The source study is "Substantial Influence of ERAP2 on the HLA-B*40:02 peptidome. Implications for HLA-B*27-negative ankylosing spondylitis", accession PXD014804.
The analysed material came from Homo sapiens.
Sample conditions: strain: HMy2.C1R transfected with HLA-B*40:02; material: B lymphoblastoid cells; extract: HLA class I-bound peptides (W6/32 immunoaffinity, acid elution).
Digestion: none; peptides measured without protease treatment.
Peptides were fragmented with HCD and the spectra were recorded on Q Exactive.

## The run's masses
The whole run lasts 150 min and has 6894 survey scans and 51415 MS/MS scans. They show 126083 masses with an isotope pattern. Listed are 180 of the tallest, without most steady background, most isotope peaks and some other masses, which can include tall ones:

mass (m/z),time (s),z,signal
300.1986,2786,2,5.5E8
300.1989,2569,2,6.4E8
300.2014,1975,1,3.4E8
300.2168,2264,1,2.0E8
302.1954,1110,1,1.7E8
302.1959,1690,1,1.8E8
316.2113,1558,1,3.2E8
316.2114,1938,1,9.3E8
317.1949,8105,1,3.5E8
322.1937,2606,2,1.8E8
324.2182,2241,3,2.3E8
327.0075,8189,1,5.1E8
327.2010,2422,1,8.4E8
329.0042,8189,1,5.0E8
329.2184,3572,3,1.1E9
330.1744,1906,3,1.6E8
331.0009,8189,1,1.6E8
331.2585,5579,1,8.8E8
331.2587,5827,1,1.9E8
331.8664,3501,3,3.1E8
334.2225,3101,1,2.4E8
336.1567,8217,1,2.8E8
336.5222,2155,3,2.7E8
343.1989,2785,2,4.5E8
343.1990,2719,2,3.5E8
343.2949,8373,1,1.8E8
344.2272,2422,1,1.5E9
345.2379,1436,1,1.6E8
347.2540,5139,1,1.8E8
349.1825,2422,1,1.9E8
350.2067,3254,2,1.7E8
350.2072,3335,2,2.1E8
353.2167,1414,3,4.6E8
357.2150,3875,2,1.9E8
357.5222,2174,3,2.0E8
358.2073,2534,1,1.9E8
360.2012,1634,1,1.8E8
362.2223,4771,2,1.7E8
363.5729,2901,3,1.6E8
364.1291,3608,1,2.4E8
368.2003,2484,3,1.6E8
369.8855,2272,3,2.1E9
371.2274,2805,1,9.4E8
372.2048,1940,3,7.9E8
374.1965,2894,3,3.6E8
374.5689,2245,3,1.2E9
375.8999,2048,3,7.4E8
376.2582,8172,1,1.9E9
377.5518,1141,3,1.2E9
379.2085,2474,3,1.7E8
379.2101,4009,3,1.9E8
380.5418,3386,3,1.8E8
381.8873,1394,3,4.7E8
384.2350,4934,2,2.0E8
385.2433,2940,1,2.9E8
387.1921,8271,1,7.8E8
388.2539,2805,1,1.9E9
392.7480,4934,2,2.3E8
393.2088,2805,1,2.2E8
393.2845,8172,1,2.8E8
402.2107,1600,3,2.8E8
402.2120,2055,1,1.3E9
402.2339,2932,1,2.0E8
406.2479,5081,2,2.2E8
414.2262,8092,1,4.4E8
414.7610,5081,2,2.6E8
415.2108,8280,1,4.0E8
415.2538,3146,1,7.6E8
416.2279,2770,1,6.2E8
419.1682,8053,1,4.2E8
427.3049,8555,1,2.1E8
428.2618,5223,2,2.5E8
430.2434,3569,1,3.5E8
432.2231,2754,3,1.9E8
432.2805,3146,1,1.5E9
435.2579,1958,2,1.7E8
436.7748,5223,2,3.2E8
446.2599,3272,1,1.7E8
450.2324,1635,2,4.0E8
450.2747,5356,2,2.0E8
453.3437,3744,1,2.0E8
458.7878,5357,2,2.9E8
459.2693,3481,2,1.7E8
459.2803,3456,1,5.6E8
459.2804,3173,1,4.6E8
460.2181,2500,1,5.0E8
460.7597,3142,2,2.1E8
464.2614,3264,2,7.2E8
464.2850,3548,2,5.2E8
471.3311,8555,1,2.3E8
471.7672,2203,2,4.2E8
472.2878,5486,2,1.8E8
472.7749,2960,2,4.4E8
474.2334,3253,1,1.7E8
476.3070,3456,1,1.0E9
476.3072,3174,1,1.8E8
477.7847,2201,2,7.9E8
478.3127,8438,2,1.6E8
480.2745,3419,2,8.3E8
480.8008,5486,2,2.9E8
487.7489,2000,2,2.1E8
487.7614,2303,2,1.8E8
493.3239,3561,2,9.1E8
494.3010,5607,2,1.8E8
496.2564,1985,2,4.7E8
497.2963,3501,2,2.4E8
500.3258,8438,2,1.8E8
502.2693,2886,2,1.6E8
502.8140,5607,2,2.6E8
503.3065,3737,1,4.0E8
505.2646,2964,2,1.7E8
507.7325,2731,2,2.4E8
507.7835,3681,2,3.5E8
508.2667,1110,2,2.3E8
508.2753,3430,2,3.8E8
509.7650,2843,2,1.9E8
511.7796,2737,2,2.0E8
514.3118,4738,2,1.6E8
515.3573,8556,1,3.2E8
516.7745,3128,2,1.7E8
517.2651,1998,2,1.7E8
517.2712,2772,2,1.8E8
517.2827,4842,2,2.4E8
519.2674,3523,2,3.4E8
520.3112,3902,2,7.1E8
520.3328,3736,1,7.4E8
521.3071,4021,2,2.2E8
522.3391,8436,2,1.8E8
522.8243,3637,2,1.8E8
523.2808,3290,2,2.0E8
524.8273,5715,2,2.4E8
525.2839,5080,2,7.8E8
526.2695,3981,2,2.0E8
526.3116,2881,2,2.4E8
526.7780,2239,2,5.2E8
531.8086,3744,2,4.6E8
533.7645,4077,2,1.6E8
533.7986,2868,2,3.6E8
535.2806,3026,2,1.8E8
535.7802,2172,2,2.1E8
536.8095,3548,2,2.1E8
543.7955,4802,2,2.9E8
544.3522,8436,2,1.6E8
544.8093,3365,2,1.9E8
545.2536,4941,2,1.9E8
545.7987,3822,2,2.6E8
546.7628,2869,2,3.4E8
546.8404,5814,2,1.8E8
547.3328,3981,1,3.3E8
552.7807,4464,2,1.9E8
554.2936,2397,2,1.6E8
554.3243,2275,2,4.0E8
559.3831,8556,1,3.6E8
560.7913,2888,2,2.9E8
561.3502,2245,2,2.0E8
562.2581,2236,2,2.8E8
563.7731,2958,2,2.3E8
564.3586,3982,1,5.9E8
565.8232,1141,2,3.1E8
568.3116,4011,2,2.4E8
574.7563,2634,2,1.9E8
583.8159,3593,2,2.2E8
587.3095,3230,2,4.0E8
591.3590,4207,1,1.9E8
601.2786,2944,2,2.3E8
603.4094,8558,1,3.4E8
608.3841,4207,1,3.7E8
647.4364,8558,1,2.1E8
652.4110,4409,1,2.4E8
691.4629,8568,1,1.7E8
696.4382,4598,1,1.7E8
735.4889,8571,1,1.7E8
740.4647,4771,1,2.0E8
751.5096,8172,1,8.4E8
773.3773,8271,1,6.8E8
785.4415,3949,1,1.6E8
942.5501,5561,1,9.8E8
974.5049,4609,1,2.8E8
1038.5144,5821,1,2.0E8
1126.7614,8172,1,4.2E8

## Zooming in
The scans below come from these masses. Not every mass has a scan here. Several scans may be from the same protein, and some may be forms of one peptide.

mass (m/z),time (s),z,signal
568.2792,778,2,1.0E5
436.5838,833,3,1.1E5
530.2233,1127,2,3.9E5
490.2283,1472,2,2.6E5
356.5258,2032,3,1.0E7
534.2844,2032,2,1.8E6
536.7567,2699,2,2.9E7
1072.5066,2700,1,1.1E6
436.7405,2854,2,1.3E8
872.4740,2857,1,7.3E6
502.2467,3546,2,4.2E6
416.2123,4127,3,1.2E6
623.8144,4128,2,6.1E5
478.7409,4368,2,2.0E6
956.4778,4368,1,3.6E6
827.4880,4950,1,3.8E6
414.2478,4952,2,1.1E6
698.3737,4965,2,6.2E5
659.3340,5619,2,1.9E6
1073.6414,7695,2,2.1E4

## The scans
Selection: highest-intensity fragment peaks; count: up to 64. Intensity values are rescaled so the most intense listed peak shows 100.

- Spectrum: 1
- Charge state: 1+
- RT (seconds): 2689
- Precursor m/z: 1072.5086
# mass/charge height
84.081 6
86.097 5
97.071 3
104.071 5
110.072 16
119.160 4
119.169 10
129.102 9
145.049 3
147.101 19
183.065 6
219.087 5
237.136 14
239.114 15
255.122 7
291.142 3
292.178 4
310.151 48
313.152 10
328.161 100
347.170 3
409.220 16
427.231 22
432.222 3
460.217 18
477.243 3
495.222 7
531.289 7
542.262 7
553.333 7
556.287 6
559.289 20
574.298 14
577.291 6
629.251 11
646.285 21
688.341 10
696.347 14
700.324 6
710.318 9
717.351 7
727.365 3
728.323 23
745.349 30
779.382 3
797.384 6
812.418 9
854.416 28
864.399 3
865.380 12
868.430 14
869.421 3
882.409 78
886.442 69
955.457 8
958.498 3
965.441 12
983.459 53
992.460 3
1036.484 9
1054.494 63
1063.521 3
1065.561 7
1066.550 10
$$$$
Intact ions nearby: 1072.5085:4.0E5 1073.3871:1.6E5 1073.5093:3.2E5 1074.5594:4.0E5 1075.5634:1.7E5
Interpretation: GEPTNFVHTA, probability 0.99
Peak assignments:
immonium H	110.07
VH internal	237.14
HT internal	239.11
y3-H2O	310.15
PTN internal	313.15
y3	328.16
y4-H2O	409.22
y4	427.23
PTNF internal	460.22
y5-H2O	556.29
PTNFV internal	559.29
y5	574.30
b6-NH3	629.25
b6	646.29
y6	688.34
PTNFVH internal	696.35
b7-NH3	728.32
b7	745.35
a8	854.42
b8-H2O	864.40
b8-NH3	865.38
y8-H2O	868.43
y8-NH3	869.42
b8	882.41
y8	886.44
a9	955.46
b9-H2O	965.44
b9	983.46
precursor-H2O	1054.49

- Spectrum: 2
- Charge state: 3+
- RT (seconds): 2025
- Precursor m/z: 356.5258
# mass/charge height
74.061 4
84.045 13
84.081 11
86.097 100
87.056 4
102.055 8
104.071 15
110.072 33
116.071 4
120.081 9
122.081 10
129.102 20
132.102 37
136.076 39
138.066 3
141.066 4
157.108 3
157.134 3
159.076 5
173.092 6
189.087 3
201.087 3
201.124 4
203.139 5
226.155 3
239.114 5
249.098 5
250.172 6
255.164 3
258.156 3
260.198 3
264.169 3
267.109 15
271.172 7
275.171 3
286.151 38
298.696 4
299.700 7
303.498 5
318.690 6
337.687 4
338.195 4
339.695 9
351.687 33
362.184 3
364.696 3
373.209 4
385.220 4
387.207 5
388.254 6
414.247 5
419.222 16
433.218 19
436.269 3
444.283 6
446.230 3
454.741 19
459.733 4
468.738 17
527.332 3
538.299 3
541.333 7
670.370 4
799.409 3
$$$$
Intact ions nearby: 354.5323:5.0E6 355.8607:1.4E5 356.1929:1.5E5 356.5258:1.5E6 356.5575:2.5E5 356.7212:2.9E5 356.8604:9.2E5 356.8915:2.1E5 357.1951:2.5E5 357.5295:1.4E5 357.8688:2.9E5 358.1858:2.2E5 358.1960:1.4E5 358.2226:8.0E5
Interpretation: HELKGHYAI, probability 0.95
Peak assignments:
immonium E-H2O	84.05
immonium K-NH3	84.08
immonium L/I	86.10
immonium E	102.06
immonium H	110.07
y1	132.10
immonium Y	136.08
y2	203.14
a2	239.11
b2-H2O	249.10
b2	267.11
b6 2+	351.69
b3-H2O	362.18
b7 2+	433.22
LKGH internal	436.27
b8-H2O 2+	459.73
b8 2+	468.74

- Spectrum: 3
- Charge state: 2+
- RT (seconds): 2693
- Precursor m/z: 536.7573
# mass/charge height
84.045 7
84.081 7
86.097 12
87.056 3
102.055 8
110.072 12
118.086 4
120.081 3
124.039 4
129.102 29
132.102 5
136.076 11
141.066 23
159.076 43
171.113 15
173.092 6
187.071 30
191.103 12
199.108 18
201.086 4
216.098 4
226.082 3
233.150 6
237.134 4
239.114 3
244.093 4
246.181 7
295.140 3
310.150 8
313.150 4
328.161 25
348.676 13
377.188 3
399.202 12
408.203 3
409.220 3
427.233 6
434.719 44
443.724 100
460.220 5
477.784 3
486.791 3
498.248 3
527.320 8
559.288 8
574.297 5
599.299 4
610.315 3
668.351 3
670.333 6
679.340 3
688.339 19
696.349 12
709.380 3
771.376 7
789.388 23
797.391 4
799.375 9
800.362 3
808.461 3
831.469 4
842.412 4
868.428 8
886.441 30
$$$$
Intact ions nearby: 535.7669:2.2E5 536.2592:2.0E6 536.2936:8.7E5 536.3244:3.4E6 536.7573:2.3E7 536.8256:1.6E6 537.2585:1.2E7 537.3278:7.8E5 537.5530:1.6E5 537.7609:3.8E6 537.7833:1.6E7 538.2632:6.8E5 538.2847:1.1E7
Same neutral mass as scan 1, in a different charge state and at about the same time. The peaks in common include that scan's y3, y4, y5, y6 and y8.
Interpretation: GEPTNFVHTA, probability 0.99
Peak assignments:
immonium E-H2O	84.05
immonium N	87.06
immonium E	102.06
immonium H	110.07
immonium F	120.08
a2	159.08
PT-CO internal	171.11
y2-H2O	173.09
b2	187.07
y2	191.10
PT internal	199.11
TN internal	216.10
VH internal	237.13
HT internal	239.11
PTN-H2O internal	295.14
y3-H2O	310.15
PTN internal	313.15
y3	328.16
y4-H2O	409.22
y4	427.23
y8-H2O 2+	434.72
y8 2+	443.72
PTNF internal	460.22
NFVH internal	498.25
PTNFV internal	559.29
y5	574.30
y6-H2O	670.33
y6	688.34
PTNFVH internal	696.35
y7-H2O	771.38
y7	789.39
y8-H2O	868.43
y8	886.44

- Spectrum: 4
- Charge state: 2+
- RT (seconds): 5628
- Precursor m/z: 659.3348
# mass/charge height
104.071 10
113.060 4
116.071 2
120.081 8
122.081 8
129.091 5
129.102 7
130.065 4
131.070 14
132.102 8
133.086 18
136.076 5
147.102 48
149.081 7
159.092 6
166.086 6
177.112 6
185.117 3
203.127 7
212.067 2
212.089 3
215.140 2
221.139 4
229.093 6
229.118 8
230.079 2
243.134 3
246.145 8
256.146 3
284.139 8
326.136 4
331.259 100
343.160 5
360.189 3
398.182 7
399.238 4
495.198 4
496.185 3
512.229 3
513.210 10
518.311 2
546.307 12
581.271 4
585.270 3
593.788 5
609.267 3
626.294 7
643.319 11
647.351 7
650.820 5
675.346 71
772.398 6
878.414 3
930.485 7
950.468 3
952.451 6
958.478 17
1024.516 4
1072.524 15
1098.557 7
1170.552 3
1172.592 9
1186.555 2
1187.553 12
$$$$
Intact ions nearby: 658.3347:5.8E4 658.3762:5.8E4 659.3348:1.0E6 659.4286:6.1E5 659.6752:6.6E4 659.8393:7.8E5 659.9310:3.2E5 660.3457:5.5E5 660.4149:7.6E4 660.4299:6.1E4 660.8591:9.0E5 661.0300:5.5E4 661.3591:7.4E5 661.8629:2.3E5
Interpretation: RELFEPWNNL, probability 0.99
Peak assignments:
immonium F	120.08
y1	132.10
immonium W	159.09
y2-NH3	229.12
y2	246.15
y3-NH3	343.16
y3	360.19
PWN internal	398.18
b3	399.24
PWNN internal	512.23
a4	518.31
b4	546.31
b9-NH3 2+	585.27
b9 2+	593.79
y5-NH3	626.29
y5	643.32
a5	647.35
precursor-NH3 2+	650.82
b5	675.35
b6	772.40
a7	930.49
b7	958.48
b8	1072.52
b9	1186.56

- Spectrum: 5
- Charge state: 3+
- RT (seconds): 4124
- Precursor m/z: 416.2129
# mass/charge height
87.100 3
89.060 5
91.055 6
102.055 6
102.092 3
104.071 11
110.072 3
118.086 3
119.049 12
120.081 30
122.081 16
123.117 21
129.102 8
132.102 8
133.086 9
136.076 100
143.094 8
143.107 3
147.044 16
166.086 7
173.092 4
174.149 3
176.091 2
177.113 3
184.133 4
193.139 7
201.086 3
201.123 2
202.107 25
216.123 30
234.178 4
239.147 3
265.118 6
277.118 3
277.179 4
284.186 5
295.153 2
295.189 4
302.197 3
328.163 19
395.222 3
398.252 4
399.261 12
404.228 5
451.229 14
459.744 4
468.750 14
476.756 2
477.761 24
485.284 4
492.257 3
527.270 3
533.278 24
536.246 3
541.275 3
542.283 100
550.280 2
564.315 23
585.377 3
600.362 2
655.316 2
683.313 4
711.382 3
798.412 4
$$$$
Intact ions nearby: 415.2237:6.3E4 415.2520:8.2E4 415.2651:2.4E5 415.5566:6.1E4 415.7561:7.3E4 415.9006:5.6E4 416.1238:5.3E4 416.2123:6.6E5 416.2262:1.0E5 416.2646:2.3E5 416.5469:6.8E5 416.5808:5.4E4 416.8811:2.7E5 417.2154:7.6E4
Interpretation: YERSFLREF, probability 0.99
Peak assignments:
immonium E	102.06
immonium F	120.08
immonium Y	136.08
y1	166.09
a2	265.12
y2-H2O	277.12
y3	451.23
b7 2+	476.76
y7 2+	477.76
y8-H2O 2+	533.28
b4	536.25
b8 2+	541.28
y8 2+	542.28
y4	564.32
a5	655.32
b5	683.31
y5	711.38
y6	798.41

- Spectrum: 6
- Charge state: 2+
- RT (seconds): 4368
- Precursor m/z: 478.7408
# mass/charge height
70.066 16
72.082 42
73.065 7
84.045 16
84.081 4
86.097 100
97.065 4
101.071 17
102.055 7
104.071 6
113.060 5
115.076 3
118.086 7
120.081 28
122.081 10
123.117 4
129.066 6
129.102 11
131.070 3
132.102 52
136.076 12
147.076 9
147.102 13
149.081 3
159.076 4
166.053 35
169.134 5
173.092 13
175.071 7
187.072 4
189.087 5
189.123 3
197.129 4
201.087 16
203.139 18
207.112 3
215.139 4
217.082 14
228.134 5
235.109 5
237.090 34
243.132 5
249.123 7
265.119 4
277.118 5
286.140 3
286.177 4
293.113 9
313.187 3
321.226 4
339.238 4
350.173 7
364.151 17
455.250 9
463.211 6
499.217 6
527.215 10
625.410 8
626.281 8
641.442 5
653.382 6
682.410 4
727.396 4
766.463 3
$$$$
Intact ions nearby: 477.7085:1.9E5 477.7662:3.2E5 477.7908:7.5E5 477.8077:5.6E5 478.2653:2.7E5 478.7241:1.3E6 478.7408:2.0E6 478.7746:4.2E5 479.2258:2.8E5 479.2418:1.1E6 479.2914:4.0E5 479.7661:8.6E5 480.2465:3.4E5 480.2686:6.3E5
Interpretation: YEAYVQAL, probability 0.99
Peak assignments:
immonium V	72.08
immonium E-H2O	84.05
immonium L/I	86.10
immonium Q	101.07
immonium E	102.06
y1	132.10
immonium Y	136.08
y2	203.14
a2	265.12
b2	293.11
y3-H2O	313.19
b3	364.15
a4	499.22
b4	527.22
b5	626.28

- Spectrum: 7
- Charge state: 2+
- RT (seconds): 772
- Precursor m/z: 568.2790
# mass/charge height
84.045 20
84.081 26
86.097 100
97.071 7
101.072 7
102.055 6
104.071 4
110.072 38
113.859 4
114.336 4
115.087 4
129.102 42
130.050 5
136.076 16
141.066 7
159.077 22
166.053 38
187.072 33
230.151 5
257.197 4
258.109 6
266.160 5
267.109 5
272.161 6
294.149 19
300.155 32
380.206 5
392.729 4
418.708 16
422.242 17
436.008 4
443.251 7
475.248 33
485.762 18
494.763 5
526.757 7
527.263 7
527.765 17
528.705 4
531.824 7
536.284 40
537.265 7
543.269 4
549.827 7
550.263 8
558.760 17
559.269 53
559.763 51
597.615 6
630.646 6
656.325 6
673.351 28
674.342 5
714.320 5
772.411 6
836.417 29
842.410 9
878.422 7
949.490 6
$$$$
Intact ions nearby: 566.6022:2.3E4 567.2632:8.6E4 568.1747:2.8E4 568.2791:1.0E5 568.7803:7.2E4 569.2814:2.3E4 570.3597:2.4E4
Interpretation: GEIYNHKKM[Oxidation], probability 0.90
Peak assignments:
immonium E-H2O	84.05
immonium K-NH3	84.08
immonium L/I	86.10
immonium E	102.06
immonium H	110.07
immonium Y	136.08
a2	159.08
y1	166.05
b2	187.07
y2-CH4SO	230.15
KK internal	257.20
HK internal	266.16
a3	272.16
y2	294.15
b3	300.16
NHK internal	380.21
y6 2+	418.71
y3	422.24
y7-CH4SO 2+	443.25
y7 2+	475.25
b8 2+	485.76
precursor-CH4SO 2+	536.28
YNHK internal	543.27
precursor-H2O 2+	559.27
precursor-NH3 2+	559.76
y5-NH3	656.33
y5	673.35
b6	714.32
y6-CH4SO	772.41
y6	836.42
b7	842.41
y7	949.49

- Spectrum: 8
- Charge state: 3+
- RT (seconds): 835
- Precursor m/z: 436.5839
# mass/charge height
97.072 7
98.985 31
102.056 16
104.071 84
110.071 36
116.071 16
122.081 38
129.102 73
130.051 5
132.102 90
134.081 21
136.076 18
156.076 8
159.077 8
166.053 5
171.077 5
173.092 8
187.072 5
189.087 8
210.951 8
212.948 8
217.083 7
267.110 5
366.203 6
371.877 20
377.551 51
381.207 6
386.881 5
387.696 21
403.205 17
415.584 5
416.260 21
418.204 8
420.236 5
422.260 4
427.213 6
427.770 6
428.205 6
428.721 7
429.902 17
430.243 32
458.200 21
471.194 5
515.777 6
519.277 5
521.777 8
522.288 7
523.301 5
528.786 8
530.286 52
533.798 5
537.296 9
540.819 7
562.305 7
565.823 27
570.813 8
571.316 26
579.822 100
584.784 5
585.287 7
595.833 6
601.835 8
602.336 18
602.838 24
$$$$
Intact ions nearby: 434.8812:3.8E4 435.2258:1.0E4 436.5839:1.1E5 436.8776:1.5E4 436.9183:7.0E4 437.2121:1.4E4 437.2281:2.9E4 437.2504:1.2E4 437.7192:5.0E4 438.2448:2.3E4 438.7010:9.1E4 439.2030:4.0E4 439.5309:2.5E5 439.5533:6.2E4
Interpretation: not identified

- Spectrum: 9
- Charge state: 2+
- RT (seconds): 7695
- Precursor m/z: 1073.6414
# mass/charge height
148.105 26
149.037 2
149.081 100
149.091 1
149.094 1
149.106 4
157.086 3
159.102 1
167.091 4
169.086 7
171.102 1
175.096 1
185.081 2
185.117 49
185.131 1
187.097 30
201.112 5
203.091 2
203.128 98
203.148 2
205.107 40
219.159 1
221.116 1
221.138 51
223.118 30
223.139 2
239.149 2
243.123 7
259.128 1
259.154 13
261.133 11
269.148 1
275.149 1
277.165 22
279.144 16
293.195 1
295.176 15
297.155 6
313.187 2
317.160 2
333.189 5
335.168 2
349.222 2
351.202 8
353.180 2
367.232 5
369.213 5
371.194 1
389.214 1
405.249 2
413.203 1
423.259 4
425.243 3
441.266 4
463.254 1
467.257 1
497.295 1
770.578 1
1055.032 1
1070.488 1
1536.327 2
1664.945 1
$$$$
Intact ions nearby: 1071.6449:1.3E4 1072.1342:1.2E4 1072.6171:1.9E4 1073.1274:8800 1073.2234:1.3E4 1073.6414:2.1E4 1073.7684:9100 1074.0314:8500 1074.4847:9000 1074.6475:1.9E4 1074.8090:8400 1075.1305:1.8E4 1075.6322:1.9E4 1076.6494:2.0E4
Interpretation: unidentified

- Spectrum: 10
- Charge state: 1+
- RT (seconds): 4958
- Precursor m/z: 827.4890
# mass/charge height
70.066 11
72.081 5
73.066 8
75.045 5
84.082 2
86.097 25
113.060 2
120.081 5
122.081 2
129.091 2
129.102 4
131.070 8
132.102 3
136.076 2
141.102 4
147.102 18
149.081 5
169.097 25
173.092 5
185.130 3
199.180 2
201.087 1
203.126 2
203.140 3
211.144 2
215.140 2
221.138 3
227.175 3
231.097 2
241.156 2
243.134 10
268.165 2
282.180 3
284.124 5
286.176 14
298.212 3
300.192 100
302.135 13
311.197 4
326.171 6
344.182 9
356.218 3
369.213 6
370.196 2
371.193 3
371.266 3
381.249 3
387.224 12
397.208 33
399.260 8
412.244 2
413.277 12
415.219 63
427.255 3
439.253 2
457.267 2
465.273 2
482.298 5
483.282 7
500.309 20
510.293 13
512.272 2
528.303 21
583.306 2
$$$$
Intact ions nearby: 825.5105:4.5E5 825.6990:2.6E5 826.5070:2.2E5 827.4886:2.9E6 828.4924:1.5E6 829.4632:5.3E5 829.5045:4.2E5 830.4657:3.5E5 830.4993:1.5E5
Interpretation: IETALPAL, probability 0.99
Peak assignments:
immonium P	70.07
immonium L/I	86.10
y1	132.10
PA-CO internal	141.10
PA internal	169.10
TA internal	173.09
y2-H2O	185.13
y2	203.14
LP internal	211.14
a2	215.14
ET internal	231.10
b2	243.13
TAL-H2O internal	268.17
y3-H2O	282.18
ETA-H2O internal	284.12
TAL internal	286.18
y3	300.19
ETA internal	302.14
b3	344.18
a4	387.22
b4-H2O	397.21
y4	413.28
b4	415.22
a5	500.31
b5-H2O	510.29
b5	528.30

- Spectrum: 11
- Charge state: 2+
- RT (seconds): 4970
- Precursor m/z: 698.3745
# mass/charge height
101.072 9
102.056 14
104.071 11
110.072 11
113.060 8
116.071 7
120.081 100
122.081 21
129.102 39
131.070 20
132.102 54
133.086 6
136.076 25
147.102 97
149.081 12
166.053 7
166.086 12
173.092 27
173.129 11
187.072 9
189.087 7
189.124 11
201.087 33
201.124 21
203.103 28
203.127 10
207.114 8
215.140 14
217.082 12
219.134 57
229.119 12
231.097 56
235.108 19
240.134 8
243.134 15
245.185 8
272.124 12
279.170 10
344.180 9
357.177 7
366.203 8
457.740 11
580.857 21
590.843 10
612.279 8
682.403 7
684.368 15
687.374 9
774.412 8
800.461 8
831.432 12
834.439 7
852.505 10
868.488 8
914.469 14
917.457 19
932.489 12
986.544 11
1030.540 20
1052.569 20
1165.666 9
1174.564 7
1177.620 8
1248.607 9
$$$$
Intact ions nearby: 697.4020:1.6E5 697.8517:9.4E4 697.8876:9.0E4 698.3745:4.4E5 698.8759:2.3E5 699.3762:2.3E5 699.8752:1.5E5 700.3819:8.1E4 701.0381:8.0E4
Interpretation: TEITTKNEIFSL, probability 0.99
Peak assignments:
immonium E	102.06
immonium F	120.08
y1	132.10
y2-H2O	201.12
a2	203.10
y2	219.13
b2	231.10
b3	344.18
NEI internal	357.18
y3	366.20
b8	917.46
b9	1030.54
y9	1052.57
y10	1165.67
b10	1177.62

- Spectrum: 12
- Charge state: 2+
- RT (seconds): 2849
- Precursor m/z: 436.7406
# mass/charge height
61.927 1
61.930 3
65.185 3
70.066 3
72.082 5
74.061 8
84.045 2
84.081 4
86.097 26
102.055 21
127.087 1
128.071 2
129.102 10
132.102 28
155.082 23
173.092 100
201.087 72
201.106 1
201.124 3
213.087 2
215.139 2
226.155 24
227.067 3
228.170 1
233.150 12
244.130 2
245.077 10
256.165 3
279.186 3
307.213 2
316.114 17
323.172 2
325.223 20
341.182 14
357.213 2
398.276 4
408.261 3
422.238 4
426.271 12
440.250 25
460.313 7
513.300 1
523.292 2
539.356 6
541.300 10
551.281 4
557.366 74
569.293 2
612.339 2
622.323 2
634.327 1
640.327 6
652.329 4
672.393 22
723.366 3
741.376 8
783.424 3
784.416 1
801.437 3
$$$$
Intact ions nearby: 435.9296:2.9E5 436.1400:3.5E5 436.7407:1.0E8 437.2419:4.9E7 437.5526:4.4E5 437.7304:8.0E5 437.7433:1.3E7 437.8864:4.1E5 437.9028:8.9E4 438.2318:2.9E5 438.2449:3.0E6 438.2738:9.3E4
Interpretation: AEDPKVTL, probability 0.99
Peak assignments:
immonium P	70.07
immonium V	72.08
immonium T	74.06
immonium E-H2O	84.05
immonium K-NH3	84.08
immonium L/I	86.10
immonium E	102.06
y1	132.10
a2	173.09
b2	201.09
VT internal	201.12
DP internal	213.09
y2-H2O	215.14
PK internal	226.16
ED-H2O internal	227.07
KV internal	228.17
y2	233.15
ED internal	245.08
y5 2+	279.19
b3	316.11
PKV internal	325.22
DPK internal	341.18
PKVT internal	426.27
DPKV internal	440.25
y4	460.31
y5-H2O	539.36
y5	557.37
a6	612.34
b6-H2O	622.32
b6	640.33
y6	672.39
b7-H2O	723.37
b7	741.38
y7-H2O	783.42
y7-NH3	784.42
y7	801.44

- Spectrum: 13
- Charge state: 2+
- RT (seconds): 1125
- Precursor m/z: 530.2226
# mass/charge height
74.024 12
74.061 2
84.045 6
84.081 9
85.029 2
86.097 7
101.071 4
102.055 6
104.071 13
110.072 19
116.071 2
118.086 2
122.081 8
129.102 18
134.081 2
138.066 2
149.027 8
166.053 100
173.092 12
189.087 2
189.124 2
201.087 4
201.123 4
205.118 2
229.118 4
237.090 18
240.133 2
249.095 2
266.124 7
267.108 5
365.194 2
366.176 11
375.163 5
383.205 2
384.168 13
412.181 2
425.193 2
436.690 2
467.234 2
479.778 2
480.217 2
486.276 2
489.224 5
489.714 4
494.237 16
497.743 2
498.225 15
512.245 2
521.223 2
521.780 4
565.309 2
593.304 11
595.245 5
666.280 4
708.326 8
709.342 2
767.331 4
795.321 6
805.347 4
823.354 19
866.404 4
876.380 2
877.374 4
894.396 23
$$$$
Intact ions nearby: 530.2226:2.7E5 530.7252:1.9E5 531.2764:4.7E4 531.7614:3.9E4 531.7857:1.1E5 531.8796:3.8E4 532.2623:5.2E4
Interpretation: VEHQVDDAM[Oxidation], probability 0.99
Peak assignments:
immonium E-H2O	84.05
immonium Q	101.07
immonium E	102.06
immonium H	110.07
y1	166.05
y2-CH4SO	173.09
a2	201.12
b2	229.12
y2	237.09
HQ internal	266.12
EH internal	267.11
HQV internal	365.19
b3	366.18
b7 2+	412.18
HQVD internal	480.22
b4	494.24
precursor-CH4SO 2+	498.23
precursor-H2O 2+	521.22
a5	565.31
b5	593.30
b6	708.33
y7-CH4SO	767.33
b7-H2O	805.35
b7	823.35
a8	866.40
b8-H2O	876.38
b8-NH3	877.37
b8	894.40

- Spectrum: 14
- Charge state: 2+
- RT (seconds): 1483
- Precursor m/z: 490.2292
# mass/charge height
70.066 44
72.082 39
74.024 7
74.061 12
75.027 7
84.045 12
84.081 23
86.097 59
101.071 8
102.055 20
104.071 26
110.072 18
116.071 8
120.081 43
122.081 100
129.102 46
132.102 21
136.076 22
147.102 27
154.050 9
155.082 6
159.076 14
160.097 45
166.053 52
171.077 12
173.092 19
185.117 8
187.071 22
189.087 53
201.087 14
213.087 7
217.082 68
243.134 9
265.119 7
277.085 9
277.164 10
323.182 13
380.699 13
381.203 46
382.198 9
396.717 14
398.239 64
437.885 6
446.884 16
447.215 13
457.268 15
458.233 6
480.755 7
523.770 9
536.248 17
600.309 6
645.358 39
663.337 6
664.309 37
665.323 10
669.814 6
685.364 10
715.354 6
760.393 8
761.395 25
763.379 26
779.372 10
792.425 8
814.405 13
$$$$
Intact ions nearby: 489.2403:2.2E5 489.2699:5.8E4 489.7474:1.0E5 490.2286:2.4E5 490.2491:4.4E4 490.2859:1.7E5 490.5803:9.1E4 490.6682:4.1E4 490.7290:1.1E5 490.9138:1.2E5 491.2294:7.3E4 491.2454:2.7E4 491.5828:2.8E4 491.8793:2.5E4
Interpretation: SEVQDRVM[Oxidation], probability 0.98
Peak assignments:
immonium V	72.08
immonium E-H2O	84.05
immonium Q	101.07
immonium E	102.06
y1	166.05
a2	189.09
b2	217.08
y2	265.12
precursor-CH4SO 2+	458.23
y4	536.25
y5-CH4SO	600.31
y5	664.31
y6	763.38
b7	814.41

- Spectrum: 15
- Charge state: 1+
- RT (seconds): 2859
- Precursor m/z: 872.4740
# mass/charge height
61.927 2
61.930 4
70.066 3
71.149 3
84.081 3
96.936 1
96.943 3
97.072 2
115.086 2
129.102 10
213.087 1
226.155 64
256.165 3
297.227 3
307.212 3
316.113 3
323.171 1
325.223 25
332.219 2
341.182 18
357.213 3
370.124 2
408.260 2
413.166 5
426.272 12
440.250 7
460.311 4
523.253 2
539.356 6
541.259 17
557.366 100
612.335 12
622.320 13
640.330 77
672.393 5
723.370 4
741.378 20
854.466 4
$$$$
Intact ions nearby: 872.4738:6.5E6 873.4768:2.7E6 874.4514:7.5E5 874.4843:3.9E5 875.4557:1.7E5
Same neutral mass as scan 12, at another charge and at about the same time. Shared peaks include scan 12's b3, b6, b7, y4, y5 and y6.
Interpretation: AEDPKVTL, probability 0.99
Peak assignments:
immonium P	70.07
immonium K-NH3	84.08
DP internal	213.09
PK internal	226.16
b3	316.11
PKV internal	325.22
y3	332.22
DPK internal	341.18
b4	413.17
PKVT internal	426.27
DPKV internal	440.25
y4	460.31
b5-H2O	523.25
y5-H2O	539.36
b5	541.26
y5	557.37
a6	612.34
b6-H2O	622.32
b6	640.33
y6	672.39
b7-H2O	723.37
b7	741.38
precursor-H2O	854.47

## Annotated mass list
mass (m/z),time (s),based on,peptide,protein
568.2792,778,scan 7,GEIYNHKKM[Oxidation],ASNS
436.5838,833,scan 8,unlabelled,-
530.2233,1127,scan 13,VEHQVDDAM[Oxidation],ASNS
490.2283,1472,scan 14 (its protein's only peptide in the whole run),SEVQDRVM[Oxidation],YPEL5 (rests on one peptide)
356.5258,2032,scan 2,HELKGHYAI,RNF216
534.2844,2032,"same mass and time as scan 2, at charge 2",HELKGHYAI,RNF216
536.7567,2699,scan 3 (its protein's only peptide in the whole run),GEPTNFVHTA,CDC42SE2 (rests on one peptide)
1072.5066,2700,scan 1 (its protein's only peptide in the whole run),GEPTNFVHTA,CDC42SE2 (rests on one peptide)
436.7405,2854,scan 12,AEDPKVTL,APOBEC3G
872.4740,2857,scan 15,AEDPKVTL,APOBEC3G
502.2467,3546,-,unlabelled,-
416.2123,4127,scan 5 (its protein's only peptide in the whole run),YERSFLREF,ANAPC2 (rests on one peptide)
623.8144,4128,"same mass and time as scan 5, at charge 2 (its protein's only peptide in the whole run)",YERSFLREF,ANAPC2 (rests on one peptide)
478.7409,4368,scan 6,YEAYVQAL,WTAP
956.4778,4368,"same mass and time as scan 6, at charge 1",YEAYVQAL,WTAP
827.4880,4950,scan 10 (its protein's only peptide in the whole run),IETALPAL,MED14 (rests on one peptide)
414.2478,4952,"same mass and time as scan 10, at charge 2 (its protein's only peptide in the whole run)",IETALPAL,MED14 (rests on one peptide)
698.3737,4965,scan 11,TEITTKNEIFSL,CRBN
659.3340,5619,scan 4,RELFEPWNNL,APOBEC3G
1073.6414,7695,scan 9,unlabelled,-

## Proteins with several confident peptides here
- Scans 4, 12 and 15: 2 peptides of DNA dC->dU-editing enzyme APOBEC-3G (APOBEC3G, Q9HC16). These scans cover residues 109-116 and 169-178 of its 384 residues.
- Scans 7 and 13: 2 peptides of Asparagine synthetase [glutamine-hydrolyzing] (ASNS, P08243). These scans cover residues 76-84 and 489-497 of its 561 residues.